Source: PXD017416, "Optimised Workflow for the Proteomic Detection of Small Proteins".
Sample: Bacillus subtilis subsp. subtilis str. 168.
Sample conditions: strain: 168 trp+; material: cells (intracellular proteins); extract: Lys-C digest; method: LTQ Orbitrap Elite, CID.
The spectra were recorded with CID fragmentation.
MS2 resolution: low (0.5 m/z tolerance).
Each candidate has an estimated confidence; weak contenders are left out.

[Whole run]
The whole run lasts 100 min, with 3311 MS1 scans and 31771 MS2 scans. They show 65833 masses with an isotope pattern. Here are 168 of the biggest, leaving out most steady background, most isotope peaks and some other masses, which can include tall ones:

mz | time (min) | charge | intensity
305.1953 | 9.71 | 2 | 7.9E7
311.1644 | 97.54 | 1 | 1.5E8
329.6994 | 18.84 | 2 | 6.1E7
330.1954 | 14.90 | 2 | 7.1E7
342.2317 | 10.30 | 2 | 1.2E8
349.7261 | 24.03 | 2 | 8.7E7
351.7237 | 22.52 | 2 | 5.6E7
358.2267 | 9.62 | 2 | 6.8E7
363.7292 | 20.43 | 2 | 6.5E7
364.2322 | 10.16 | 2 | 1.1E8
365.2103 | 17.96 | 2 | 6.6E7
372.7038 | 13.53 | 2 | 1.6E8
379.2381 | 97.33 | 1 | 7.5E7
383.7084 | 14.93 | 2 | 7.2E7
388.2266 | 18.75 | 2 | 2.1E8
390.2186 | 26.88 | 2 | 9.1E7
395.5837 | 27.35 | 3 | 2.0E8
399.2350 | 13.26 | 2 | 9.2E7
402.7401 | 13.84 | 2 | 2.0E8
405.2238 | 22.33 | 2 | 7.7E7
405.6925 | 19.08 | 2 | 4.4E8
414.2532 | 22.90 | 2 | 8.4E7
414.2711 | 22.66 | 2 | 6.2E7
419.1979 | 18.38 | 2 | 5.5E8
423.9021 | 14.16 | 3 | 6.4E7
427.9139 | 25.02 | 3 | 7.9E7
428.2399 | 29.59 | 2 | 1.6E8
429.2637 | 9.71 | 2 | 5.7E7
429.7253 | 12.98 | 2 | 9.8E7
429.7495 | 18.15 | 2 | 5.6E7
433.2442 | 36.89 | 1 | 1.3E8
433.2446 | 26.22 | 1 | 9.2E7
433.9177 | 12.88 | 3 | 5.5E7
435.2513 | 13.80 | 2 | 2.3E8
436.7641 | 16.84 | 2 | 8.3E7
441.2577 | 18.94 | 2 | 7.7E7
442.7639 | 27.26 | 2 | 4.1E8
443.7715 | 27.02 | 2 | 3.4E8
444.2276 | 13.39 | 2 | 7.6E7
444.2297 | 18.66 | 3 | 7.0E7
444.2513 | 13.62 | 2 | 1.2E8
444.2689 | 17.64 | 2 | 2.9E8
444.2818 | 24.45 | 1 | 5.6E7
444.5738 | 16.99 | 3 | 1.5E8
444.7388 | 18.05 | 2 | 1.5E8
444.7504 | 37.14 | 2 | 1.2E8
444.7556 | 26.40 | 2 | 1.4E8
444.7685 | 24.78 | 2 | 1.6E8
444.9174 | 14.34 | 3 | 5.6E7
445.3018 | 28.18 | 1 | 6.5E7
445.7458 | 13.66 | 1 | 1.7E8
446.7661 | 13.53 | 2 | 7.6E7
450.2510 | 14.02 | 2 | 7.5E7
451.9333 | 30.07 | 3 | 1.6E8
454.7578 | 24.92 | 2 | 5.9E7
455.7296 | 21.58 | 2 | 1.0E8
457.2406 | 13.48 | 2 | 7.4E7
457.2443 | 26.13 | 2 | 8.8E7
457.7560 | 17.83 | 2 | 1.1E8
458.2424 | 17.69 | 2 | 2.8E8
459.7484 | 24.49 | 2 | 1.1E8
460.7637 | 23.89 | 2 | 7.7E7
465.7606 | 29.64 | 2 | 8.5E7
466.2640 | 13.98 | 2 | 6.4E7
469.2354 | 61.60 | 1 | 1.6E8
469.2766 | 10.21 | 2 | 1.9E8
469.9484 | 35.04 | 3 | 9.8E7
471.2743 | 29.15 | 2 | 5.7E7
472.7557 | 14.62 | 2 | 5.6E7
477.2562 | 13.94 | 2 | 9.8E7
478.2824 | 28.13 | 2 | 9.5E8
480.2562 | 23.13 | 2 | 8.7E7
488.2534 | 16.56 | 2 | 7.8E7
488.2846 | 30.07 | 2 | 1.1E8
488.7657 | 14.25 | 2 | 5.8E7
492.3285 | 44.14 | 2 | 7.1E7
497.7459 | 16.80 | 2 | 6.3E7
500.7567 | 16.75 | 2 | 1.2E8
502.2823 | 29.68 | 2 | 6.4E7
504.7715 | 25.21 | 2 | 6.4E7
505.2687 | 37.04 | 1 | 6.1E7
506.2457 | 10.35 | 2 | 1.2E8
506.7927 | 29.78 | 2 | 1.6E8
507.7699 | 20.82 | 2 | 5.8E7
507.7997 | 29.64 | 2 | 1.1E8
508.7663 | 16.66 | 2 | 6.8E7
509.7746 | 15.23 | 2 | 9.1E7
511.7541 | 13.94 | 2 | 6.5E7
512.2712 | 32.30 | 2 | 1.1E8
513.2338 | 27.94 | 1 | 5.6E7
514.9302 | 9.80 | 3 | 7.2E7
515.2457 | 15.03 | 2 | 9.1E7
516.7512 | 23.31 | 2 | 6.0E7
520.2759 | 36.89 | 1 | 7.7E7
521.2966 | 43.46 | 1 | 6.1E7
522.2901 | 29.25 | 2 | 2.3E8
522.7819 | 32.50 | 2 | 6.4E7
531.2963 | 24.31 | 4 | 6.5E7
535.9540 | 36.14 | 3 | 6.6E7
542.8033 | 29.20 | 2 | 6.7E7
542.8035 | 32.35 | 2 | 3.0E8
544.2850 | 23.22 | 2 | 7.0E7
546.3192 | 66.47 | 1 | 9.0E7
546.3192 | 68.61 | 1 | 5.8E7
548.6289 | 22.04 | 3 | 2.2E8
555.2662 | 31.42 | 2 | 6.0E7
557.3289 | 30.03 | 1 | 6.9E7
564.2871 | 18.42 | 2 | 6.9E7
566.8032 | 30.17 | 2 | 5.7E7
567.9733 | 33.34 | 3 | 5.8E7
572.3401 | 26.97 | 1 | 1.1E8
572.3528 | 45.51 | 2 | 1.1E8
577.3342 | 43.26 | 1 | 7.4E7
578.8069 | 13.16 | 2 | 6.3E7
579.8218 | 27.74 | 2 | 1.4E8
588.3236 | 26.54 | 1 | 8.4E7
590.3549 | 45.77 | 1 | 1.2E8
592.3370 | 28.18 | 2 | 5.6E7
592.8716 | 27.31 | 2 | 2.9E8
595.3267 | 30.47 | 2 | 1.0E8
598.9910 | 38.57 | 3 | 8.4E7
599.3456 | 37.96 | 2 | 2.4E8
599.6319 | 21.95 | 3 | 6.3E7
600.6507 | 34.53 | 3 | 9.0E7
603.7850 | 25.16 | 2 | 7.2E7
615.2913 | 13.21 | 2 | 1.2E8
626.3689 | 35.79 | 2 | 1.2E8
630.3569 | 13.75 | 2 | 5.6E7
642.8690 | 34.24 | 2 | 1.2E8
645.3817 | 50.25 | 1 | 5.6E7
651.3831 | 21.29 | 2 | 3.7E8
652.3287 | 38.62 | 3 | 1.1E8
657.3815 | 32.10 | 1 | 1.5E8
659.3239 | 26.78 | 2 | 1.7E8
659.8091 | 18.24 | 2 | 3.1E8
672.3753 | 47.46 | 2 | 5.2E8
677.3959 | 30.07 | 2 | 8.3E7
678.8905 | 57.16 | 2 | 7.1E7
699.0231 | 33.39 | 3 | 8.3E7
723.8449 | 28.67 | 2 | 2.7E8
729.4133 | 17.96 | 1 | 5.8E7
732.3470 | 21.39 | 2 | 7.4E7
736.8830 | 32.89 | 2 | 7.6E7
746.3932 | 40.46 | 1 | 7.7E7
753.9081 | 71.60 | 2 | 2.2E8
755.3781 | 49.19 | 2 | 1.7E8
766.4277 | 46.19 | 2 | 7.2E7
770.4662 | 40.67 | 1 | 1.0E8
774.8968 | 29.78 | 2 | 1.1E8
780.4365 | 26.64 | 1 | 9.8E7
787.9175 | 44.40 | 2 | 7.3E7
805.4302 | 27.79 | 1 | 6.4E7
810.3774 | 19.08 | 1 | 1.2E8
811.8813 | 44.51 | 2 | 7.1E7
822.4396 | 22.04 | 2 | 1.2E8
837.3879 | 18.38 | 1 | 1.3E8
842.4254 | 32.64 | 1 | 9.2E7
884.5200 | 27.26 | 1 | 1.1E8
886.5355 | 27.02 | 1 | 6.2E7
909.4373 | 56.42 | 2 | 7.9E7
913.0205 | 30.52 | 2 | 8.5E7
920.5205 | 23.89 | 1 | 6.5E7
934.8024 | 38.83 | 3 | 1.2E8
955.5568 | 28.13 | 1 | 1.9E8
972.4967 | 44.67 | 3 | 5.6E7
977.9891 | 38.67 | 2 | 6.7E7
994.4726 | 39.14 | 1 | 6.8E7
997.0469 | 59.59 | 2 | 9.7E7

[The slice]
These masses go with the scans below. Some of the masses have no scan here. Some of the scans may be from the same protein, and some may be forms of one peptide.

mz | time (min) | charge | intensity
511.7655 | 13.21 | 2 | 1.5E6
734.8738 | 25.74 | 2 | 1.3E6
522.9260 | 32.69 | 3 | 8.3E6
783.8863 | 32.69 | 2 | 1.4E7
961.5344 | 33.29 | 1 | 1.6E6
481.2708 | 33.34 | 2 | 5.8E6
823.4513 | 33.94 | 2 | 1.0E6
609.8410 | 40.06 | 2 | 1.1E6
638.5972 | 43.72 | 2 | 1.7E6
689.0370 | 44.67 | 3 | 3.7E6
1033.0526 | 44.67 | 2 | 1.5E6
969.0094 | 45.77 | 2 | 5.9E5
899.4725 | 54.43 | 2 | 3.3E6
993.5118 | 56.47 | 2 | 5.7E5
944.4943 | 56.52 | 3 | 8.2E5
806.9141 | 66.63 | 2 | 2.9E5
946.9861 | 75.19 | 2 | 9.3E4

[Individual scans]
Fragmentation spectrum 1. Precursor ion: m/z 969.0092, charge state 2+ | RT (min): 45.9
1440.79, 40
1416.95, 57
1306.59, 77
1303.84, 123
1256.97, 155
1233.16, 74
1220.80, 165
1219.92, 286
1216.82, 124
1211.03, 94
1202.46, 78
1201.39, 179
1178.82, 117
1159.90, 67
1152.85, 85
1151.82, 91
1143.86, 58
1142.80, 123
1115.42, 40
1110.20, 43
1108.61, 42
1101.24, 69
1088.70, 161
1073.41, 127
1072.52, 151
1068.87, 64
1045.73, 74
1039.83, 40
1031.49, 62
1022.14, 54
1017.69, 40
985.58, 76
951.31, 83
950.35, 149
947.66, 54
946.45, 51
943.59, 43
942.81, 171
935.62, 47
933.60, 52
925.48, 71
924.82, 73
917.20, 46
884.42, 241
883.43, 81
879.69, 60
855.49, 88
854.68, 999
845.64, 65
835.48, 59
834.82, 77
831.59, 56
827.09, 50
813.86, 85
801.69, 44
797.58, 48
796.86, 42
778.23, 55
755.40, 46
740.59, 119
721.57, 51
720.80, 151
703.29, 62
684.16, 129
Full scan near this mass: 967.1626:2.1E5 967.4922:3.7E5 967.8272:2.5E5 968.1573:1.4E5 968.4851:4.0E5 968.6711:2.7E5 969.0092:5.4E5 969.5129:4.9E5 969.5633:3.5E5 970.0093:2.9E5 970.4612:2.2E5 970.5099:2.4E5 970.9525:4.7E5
Sequence: GAYGTALSGAGPTILVMTEK (0.90)
Labelled peaks: 831.59 -> b10-H2O | 985.58 -> b12-H2O | 1088.70 -> y10 | 1142.80 -> y11-NH3 | 1143.86 -> y11-NH3 isotope | 1159.90 -> y11 | 1216.82 -> y12 | 1303.84 -> y13 | 1416.95 -> y14

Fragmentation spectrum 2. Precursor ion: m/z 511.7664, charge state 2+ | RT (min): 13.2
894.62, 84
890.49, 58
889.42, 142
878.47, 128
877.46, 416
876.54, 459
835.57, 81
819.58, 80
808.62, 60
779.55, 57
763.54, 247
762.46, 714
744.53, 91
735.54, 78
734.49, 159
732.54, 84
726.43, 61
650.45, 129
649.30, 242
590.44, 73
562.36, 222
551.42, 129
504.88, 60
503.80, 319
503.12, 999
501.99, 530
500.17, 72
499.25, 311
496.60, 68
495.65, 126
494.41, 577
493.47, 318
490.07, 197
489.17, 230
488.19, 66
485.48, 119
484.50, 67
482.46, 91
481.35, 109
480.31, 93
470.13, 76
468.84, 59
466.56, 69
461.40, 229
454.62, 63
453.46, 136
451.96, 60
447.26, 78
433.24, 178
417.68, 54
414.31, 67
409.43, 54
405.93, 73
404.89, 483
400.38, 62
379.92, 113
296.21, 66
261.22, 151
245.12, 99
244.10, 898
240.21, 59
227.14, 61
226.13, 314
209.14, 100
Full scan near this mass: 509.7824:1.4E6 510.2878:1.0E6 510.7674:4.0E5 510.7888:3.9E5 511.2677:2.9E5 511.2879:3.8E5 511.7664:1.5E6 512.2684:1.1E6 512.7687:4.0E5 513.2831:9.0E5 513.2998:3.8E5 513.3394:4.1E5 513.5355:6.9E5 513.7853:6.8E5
Sequence: RFEESINK (0.98)
Labelled peaks: 261.22 -> y2 | 433.24 -> b3 | 461.40 -> y4 | 503.12 -> precursor-H2O++ | 562.36 -> b4 | 590.44 -> y5 | 649.30 -> b5 | 650.45 -> b5 isotope | 734.49 -> a6 | 744.53 -> b6-H2O | 762.46 -> b6 | 763.54 -> b6 isotope | 876.54 -> b7

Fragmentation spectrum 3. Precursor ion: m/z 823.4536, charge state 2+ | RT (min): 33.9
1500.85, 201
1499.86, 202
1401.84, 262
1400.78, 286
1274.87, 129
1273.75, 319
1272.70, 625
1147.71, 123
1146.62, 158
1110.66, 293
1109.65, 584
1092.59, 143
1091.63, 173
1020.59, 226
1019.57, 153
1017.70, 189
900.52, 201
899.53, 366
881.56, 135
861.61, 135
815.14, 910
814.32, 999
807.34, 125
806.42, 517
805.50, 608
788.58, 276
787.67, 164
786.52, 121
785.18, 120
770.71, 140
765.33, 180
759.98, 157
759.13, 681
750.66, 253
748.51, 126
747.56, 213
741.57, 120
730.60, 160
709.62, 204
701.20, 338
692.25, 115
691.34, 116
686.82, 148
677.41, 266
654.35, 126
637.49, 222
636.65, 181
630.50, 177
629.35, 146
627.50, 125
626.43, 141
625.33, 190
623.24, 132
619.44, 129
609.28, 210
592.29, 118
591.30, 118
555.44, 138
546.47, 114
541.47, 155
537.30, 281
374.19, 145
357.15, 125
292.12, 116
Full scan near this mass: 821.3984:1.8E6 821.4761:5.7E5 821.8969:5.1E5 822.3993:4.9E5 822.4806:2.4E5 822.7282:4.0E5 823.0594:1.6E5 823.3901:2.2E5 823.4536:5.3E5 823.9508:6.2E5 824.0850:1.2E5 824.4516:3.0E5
Sequence: EGSIIERNPLYQVK (0.90)
Labelled peaks: 374.19 -> y3 | 537.30 -> y4 | 629.35 -> b6 | 630.50 -> y10++ | 701.20 -> b12++ | 730.60 -> y12++ | 747.56 -> y6 | 748.51 -> y6 isotope | 759.13 -> y13++ | 814.32 -> precursor-H2O++ | 861.61 -> y7 | 881.56 -> b8-H2O | 899.53 -> b8 | 900.52 -> b8 isotope | 1017.70 -> y8 | 1091.63 -> b10-H2O | 1109.65 -> b10 | 1110.66 -> b10 isotope | 1146.62 -> y9 | 1147.71 -> y9 isotope | 1272.70 -> b11 | 1273.75 -> b11 isotope | 1400.78 -> b12 | 1401.84 -> b12 isotope | 1499.86 -> b13 | 1500.85 -> b13 isotope

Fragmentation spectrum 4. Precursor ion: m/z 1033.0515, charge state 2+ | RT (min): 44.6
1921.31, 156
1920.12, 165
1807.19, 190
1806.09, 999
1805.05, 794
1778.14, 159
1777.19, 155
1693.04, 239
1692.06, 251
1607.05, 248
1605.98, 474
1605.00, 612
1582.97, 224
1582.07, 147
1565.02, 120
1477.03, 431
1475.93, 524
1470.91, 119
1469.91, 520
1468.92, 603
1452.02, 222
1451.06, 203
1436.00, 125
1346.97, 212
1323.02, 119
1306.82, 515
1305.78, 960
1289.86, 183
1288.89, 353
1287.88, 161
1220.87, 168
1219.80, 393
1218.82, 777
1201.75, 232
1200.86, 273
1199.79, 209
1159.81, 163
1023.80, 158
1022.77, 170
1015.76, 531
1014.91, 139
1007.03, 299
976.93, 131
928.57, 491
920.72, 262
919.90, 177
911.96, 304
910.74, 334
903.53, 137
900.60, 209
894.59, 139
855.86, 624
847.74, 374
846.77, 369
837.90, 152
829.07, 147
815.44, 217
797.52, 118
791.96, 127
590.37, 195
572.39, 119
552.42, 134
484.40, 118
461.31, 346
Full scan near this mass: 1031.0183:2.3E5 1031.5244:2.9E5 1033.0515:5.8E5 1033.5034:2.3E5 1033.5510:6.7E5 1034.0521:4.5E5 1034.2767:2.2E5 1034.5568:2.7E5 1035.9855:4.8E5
Against scan 2, the neutral mass is about 1042.57 Da heavier. Shared peaks include that scan's y4 and y5. Shifted by that mass: that scan's b3 to 1475.93 (b12 here), b4 to 1605.00 (b13 here), b5 to 1692.06 (b14 here), b6 to 1805.05 (b15 here).
Sequence: LIEQLYSPVRFEESINK (0.99)
Labelled peaks: 461.31 -> y4 | 484.40 -> b4 | 552.42 -> y9-H2O++ | 572.39 -> y5-H2O | 590.37 -> y5 | 846.77 -> b14++ or y14-H2O++ | 847.74 -> b7 | 855.86 -> y14++ | 976.93 -> y16++ | 1022.77 -> y8 | 1199.79 -> b10 | 1200.86 -> y10-H2O | 1218.82 -> y10 | 1219.80 -> y10 isotope | 1287.88 -> y11-H2O | 1305.78 -> y11 | 1306.82 -> y11 isotope | 1346.97 -> b11 | 1468.92 -> y12 | 1469.91 -> y12 isotope | 1475.93 -> b12 | 1477.03 -> b12 isotope | 1565.02 -> y13-NH3 | 1582.07 -> y13 | 1605.00 -> b13 | 1605.98 -> b13 isotope | 1692.06 -> b14 | 1805.05 -> b15 | 1806.09 -> b15 isotope

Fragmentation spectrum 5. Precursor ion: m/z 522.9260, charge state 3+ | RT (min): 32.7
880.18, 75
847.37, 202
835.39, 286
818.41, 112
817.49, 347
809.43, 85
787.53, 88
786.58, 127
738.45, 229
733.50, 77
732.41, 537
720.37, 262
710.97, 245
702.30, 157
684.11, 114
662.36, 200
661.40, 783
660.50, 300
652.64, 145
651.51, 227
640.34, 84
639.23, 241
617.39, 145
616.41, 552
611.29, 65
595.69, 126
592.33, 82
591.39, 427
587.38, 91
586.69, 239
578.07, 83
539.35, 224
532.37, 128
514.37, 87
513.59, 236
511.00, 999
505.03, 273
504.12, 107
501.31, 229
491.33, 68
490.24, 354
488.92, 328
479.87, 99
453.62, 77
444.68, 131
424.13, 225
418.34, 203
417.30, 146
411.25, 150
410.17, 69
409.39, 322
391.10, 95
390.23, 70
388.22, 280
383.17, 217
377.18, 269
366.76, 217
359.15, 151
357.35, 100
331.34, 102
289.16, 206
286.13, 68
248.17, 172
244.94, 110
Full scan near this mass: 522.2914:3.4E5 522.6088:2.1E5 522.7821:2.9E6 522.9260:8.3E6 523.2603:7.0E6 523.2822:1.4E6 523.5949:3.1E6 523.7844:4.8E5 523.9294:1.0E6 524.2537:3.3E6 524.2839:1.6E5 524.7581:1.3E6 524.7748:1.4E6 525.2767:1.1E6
Sequence: RLFDEADETLETK (0.99)
Labelled peaks: 248.17 -> y2 | 331.34 -> b5++ | 359.15 -> y3-H2O | 366.76 -> b6++ | 377.18 -> y3 | 417.30 -> b3 | 418.34 -> y7++ | 424.13 -> b7++ | 453.62 -> y8++ | 479.87 -> b8-H2O++ | 488.92 -> b8++ | 490.24 -> y4 | 491.33 -> y4 isotope | 532.37 -> b4 | 539.35 -> b9++ | 591.39 -> y5 | 592.33 -> y5 isotope | 595.69 -> b10++ | 660.50 -> b11++ | 661.40 -> b5 | 662.36 -> b5 isotope | 710.97 -> b12++ | 720.37 -> y6 | 732.41 -> b6 | 733.50 -> b6 isotope | 835.39 -> y7 | 847.37 -> b7

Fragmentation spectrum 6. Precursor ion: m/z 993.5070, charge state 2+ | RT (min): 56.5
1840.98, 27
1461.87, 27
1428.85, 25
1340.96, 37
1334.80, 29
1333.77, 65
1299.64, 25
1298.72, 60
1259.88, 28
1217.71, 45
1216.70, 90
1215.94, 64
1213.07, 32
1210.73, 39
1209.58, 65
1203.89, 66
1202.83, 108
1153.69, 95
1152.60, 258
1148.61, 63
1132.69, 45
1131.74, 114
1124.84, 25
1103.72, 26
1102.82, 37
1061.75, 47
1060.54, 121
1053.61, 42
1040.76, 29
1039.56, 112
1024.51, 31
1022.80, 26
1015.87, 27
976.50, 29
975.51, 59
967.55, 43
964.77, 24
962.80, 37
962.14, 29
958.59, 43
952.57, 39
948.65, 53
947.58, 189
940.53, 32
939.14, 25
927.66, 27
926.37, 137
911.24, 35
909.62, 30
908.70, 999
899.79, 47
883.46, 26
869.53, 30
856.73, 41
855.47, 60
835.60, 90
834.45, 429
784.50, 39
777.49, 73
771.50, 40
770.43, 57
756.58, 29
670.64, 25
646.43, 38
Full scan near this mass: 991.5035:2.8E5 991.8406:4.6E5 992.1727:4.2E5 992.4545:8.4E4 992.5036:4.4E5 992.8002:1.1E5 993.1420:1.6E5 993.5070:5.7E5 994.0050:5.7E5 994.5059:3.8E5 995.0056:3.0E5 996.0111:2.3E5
Sequence: AVPAGEGAMAAILGMDAEALK (0.99)
Labelled peaks: 646.43 -> y6 | 756.58 -> a9 | 777.49 -> y7 | 784.50 -> b9 | 834.45 -> y8 | 835.60 -> y8 isotope | 855.47 -> b10 | 908.70 -> y19++ | 926.37 -> b11 | 947.58 -> y9 | 948.65 -> y9 isotope | 1039.56 -> b12 | 1060.54 -> y10 | 1131.74 -> y11 | 1132.69 -> y11 isotope | 1152.60 -> b13 | 1153.69 -> b13 isotope | 1202.83 -> y12 | 1203.89 -> y12 isotope | 1209.58 -> b14 | 1210.73 -> b14 isotope | 1333.77 -> y13 | 1334.80 -> y13 isotope | 1461.87 -> y15

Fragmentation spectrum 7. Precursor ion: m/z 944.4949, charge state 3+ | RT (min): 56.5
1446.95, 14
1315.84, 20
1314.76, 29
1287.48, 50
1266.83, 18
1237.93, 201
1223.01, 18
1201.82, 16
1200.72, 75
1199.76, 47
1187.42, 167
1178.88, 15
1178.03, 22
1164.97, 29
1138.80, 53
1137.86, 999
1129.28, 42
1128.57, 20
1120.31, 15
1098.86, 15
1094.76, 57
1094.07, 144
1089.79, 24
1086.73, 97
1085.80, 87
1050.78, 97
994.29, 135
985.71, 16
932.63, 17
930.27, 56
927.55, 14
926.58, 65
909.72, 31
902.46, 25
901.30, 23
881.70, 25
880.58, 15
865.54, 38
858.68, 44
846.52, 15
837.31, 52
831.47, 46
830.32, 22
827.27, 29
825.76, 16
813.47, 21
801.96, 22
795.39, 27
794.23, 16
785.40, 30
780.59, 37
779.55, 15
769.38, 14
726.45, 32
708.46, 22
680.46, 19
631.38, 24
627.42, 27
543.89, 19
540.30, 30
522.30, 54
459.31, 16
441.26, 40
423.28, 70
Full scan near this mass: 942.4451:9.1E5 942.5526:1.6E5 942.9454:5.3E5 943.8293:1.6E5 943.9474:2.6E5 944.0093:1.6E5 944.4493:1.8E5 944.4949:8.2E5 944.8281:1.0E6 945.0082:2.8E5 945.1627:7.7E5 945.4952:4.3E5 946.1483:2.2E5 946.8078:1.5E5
Sequence: EEVTVSSLQEAVQAVSSDQELLSRVK (0.99)
Labelled peaks: 441.26 -> b4-H2O | 540.30 -> b5-H2O | 631.38 -> y11++ | 780.59 -> y14++ | 865.54 -> y16++ | 994.29 -> y18++ | 1050.78 -> y19++ | 1094.07 -> y20++ | 1137.86 -> y21++ | 1187.42 -> y22++ | 1237.93 -> y23++ | 1287.48 -> y24++

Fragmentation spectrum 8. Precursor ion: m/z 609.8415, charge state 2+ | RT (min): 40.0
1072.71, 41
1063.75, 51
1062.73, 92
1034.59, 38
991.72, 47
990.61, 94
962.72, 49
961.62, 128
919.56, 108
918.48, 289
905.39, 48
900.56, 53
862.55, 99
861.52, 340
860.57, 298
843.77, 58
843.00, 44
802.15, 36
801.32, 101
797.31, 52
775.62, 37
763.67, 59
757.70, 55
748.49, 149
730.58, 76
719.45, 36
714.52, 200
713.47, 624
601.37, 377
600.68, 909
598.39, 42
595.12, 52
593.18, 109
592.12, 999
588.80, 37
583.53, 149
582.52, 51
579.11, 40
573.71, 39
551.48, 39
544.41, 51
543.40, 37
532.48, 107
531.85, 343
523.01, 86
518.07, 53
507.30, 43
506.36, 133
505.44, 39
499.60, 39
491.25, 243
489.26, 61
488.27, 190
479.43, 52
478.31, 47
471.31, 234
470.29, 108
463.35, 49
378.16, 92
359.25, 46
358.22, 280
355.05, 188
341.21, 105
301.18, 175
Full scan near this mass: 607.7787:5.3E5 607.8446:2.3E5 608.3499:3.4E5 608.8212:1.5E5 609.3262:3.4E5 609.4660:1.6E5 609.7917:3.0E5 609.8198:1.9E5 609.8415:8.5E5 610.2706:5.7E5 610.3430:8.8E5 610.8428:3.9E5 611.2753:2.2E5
Sequence: GVTTFIEIGPGK (0.99)
Labelled peaks: 301.18 -> y3 | 341.21 -> b4-H2O or y4-NH3 | 358.22 -> y4 | 359.25 -> b4 | 471.31 -> y5 | 478.31 -> a5 | 488.27 -> b5-H2O | 506.36 -> b5 | 507.30 -> b5 isotope | 523.01 -> y10-H2O++ | 531.85 -> y10++ | 600.68 -> precursor-H2O++ | 713.47 -> y7 | 714.52 -> y7 isotope | 748.49 -> b7 | 860.57 -> y8 | 861.52 -> b8 | 862.55 -> b8 isotope | 900.56 -> b9-H2O | 918.48 -> b9 | 919.56 -> b9 isotope | 961.62 -> y9 | 962.72 -> y9 isotope | 1062.73 -> y10 | 1063.75 -> y10 isotope | 1072.71 -> b11

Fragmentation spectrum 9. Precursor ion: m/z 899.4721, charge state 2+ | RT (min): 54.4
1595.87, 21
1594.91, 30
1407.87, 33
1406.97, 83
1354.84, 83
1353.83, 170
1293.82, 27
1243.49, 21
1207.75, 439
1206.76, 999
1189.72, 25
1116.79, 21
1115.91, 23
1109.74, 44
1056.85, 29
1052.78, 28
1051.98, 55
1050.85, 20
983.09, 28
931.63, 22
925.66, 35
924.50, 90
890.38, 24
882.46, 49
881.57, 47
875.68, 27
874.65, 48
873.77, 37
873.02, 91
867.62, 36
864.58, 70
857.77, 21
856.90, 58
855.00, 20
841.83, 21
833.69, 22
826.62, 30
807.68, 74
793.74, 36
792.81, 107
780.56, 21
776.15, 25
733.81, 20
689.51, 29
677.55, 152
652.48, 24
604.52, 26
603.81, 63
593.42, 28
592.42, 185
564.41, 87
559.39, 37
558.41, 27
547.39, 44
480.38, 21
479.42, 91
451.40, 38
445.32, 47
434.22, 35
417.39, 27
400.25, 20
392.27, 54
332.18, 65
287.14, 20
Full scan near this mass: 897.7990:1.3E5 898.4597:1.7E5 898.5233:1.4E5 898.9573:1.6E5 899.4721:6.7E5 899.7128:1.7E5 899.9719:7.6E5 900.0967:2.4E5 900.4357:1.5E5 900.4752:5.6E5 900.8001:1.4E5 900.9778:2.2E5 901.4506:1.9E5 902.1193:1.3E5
Sequence: IAFLFPGQGSQFIGMGK (0.99)
Labelled peaks: 332.18 -> b3 | 392.27 -> y4 | 417.39 -> a4 | 445.32 -> b4 | 564.41 -> a5 | 592.42 -> b5 | 593.42 -> b5 isotope | 652.48 -> y6 | 677.55 -> y13++ | 689.51 -> b6 | 780.56 -> y7 | 807.68 -> y15++ | 867.62 -> y8 | 874.65 -> b8 | 875.68 -> b8 isotope | 924.50 -> y9 | 925.66 -> y9 isotope | 931.63 -> b9 | 1109.74 -> y11 | 1189.72 -> y12-NH3 | 1206.76 -> y12 | 1207.75 -> y12 isotope | 1293.82 -> b12 | 1353.83 -> y13 | 1354.84 -> y13 isotope | 1406.97 -> b13 | 1407.87 -> b13 isotope | 1594.91 -> b15

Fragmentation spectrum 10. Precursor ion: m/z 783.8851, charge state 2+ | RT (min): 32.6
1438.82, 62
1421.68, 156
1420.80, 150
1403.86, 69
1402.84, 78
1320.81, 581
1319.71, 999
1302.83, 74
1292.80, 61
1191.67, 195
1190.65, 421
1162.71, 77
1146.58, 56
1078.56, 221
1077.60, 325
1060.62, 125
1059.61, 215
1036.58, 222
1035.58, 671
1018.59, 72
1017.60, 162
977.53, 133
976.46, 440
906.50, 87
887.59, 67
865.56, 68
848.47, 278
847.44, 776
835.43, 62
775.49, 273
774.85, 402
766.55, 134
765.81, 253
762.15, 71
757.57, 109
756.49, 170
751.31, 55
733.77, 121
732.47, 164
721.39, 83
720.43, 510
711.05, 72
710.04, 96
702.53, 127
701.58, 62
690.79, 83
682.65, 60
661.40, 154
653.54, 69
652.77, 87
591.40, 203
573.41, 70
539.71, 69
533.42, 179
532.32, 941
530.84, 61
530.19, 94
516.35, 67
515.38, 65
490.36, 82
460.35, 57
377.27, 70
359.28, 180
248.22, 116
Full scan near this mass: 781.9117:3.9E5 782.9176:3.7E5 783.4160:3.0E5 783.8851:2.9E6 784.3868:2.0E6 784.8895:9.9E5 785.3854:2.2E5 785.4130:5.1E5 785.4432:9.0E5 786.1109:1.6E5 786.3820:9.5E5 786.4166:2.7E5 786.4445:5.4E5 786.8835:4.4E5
The same neutral mass as scan 5, at another charge and at about the same time. The peaks in common include scan 5's b6, b7, y2, y3, y4, y5, y6 and y7.
Sequence: RLFDEADETLETK (0.99)
Labelled peaks: 248.22 -> y2 | 359.28 -> y3-H2O | 377.27 -> y3 | 490.36 -> y4 | 515.38 -> b4-NH3 | 532.32 -> b4 | 533.42 -> b4 isotope | 573.41 -> y5-H2O | 591.40 -> y5 | 661.40 -> b5 | 720.43 -> y6 | 721.39 -> y6 isotope | 732.47 -> b6 | 774.85 -> precursor-H2O++ | 835.43 -> y7 | 847.44 -> b7 | 848.47 -> b7 isotope | 906.50 -> y8 | 976.46 -> b8 | 977.53 -> b8 isotope | 1017.60 -> y9-H2O | 1035.58 -> y9 | 1036.58 -> y9 isotope | 1059.61 -> b9-H2O | 1060.62 -> b9-H2O isotope | 1077.60 -> b9 | 1078.56 -> b9 isotope | 1162.71 -> a10 | 1190.65 -> b10 | 1191.67 -> b10 isotope | 1319.71 -> b11 | 1320.81 -> b11 isotope | 1402.84 -> b12-H2O | 1403.86 -> b12-H2O isotope | 1420.80 -> b12 | 1421.68 -> b12 isotope

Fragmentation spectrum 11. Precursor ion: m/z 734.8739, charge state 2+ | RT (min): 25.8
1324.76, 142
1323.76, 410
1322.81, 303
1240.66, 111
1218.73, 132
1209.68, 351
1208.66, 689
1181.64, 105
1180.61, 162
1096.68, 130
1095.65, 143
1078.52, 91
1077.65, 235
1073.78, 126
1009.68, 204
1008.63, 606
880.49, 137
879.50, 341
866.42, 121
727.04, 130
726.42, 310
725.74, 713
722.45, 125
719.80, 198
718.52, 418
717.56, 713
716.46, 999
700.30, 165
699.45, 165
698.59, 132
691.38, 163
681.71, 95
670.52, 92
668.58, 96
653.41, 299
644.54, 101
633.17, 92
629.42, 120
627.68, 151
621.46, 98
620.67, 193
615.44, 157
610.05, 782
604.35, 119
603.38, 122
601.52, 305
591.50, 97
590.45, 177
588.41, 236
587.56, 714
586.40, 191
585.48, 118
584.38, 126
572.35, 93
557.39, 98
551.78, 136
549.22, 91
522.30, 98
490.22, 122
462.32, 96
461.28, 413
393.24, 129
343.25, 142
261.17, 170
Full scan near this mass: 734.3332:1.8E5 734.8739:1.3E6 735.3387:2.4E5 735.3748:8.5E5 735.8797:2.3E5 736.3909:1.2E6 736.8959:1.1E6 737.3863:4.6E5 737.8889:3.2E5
Against scan 2, the neutral mass is about 446.22 Da heavier. Recurring here: scan 2's y2, y4 and y5. Moved by the same mass: scan 2's b3 to 879.50 (b7 here), b4 to 1008.63 (b8 here), b5 to 1095.65 (b9 here), b6 to 1208.66 (b10 here), b7 to 1322.81 (b11 here).
Sequence: YSPVRFEESINK (0.99)
Labelled peaks: 261.17 -> y2 | 461.28 -> y4 | 462.32 -> y4 isotope | 572.35 -> y5-H2O | 586.40 -> b5-NH3 | 590.45 -> y5 | 603.38 -> b5 | 610.05 -> y10++ | 725.74 -> precursor-H2O++ | 866.42 -> y7 | 879.50 -> b7 | 880.49 -> b7 isotope | 1008.63 -> b8 | 1009.68 -> b8 isotope | 1077.65 -> b9-H2O | 1078.52 -> b9-H2O isotope | 1095.65 -> b9 | 1208.66 -> b10 | 1209.68 -> b10 isotope | 1218.73 -> y10 | 1322.81 -> b11

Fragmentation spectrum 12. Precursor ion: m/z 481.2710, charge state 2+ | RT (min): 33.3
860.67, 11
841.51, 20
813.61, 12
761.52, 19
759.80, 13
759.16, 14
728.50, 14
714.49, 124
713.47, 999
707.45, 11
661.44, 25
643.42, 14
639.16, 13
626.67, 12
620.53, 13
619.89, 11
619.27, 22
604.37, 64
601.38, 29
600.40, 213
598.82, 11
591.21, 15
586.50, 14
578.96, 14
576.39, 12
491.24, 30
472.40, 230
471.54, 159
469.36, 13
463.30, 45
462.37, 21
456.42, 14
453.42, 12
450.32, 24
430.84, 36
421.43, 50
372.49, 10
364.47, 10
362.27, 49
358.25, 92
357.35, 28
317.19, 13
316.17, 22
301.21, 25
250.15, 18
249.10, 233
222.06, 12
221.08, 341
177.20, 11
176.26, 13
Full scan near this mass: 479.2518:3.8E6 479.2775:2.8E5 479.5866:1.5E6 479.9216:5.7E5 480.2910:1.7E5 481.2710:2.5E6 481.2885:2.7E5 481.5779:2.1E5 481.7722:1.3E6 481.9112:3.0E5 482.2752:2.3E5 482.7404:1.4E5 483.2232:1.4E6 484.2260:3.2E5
Against scan 8, the neutral mass is about 257.14 Da lighter. Shared peaks include scan 8's y3, y4 and y7. Moved by the same mass: scan 8's b5 to 249.10 (b2 here), b7 to 491.24 (b4 here), b8 to 604.37 (b5 here), b9 to 661.44 (b6 here).
Sequence: TFIEIGPGK (0.99)
Labelled peaks: 221.08 -> a2 | 249.10 -> b2 | 301.21 -> y3 | 357.35 -> y7++ | 358.25 -> y4 | 362.27 -> b3 | 430.84 -> y8++ | 463.30 -> a4 | 472.40 -> precursor-H2O++ | 491.24 -> b4 | 600.40 -> y6 | 601.38 -> y6 isotope | 604.37 -> b5 | 661.44 -> b6 | 713.47 -> y7 | 714.49 -> y7 isotope

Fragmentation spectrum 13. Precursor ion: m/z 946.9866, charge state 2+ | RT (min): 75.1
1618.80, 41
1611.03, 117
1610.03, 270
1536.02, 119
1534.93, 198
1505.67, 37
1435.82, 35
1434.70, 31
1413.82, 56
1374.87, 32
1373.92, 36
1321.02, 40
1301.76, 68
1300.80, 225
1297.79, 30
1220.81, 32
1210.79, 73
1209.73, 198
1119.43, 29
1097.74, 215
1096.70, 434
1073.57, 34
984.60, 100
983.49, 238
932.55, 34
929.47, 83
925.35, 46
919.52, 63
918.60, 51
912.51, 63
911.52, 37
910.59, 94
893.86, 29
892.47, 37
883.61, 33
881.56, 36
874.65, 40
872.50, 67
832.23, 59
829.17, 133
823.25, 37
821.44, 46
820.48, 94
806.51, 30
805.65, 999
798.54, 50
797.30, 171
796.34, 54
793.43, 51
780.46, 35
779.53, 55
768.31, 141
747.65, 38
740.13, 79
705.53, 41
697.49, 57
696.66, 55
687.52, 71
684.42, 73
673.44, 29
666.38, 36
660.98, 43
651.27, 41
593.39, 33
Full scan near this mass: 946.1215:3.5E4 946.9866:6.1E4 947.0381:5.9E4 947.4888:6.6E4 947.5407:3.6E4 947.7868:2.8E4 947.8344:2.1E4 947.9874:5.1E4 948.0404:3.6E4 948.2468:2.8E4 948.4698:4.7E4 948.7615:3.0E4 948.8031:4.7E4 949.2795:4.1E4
Sequence: DDQPDLIIYDFVALAGK (0.99)
Labelled peaks: 666.38 -> b6-H2O | 684.42 -> b6 | 687.52 -> y7-H2O | 705.53 -> y7 | 768.31 -> y14++ | 779.53 -> b7-H2O | 797.30 -> b7 | 820.48 -> y8 | 821.44 -> y8 isotope | 892.47 -> b8-H2O | 910.59 -> b8 | 911.52 -> b8 isotope | 983.49 -> y9 | 984.60 -> y9 isotope | 1073.57 -> b9 | 1096.70 -> y10 | 1097.74 -> y10 isotope | 1209.73 -> y11 | 1210.79 -> y11 isotope | 1434.70 -> b12 | 1505.67 -> b13 | 1534.93 -> y14 | 1536.02 -> y14 isotope | 1618.80 -> b14

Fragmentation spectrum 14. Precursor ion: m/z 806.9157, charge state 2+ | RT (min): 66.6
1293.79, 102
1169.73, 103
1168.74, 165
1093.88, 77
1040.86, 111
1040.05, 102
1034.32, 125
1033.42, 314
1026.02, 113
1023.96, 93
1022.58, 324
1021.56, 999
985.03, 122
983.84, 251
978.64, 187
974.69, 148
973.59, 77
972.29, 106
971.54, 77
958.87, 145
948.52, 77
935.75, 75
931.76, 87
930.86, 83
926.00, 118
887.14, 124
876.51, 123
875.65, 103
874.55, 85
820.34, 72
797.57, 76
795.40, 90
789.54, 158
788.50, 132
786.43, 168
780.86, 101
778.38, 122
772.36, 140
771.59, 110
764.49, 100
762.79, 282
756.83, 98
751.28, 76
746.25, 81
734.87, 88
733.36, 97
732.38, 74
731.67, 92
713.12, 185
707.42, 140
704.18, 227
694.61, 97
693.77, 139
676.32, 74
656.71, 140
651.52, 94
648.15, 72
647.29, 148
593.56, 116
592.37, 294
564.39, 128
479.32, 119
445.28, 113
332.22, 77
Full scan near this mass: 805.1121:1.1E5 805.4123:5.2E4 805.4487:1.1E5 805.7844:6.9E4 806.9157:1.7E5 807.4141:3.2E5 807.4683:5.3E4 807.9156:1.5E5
Against scan 9, the neutral mass is about 185.11 Da lighter. Shared peaks include that scan's b3, b4, b5, b8, b9 and b12. Moved by the same mass: that scan's y12 to 1021.56 (y10 here), y13 to 1168.74 (y11 here).
Sequence: IAFLFPGQGSQFIGM (0.99)
Labelled peaks: 332.22 -> b3 | 445.28 -> b4 | 564.39 -> a5 | 592.37 -> b5 | 593.56 -> b5 isotope | 874.55 -> b8 | 931.76 -> b9 | 1021.56 -> y10 | 1022.58 -> y10 isotope | 1168.74 -> y11 | 1169.73 -> y11 isotope | 1293.79 -> b12

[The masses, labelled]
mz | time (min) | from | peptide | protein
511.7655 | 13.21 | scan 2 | RFEESINK | fabD
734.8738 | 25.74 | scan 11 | YSPVRFEESINK | fabD
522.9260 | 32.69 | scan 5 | RLFDEADETLETK | fabD
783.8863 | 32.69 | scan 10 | RLFDEADETLETK | fabD
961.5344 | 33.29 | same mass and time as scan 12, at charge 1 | TFIEIGPGK | fabD
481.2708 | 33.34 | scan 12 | TFIEIGPGK | fabD
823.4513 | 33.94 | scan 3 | EGSIIERNPLYQVK | thrB
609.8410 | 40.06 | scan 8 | GVTTFIEIGPGK | fabD
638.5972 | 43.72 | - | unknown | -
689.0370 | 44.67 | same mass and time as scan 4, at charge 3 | LIEQLYSPVRFEESINK | fabD
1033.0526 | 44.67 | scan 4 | LIEQLYSPVRFEESINK | fabD
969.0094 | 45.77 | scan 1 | GAYGTALSGAGPTILVMTEK | thrB
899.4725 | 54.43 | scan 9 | IAFLFPGQGSQFIGMGK | fabD
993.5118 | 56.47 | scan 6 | AVPAGEGAMAAILGMDAEALK | fabD
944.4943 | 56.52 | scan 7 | EEVTVSSLQEAVQAVSSDQELLSRVK | yjiC
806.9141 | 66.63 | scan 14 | IAFLFPGQGSQFIGM | fabD
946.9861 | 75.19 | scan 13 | DDQPDLIIYDFVALAGK | yjiC

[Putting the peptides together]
- Scans 1 and 3: 2 peptides of Homoserine kinase (thrB, P04948). These scans cover residues 248-267 and 294-307 of its 309 residues.
- Scans 2, 4, 5, 6, 8, 9, 10, 11, 12 and 14: 9 peptides of Malonyl CoA-acyl carrier protein transacylase (fabD, P71019). These scans cover residues 4-20, 31-43, 123-143, 247-263 and 268-279 of its 317 residues.
- Scans 7 and 13: 2 peptides of NDP-glycosyltransferase YjiC (yjiC, O34539). These scans cover residues 97-113 and 337-362 of its 392 residues.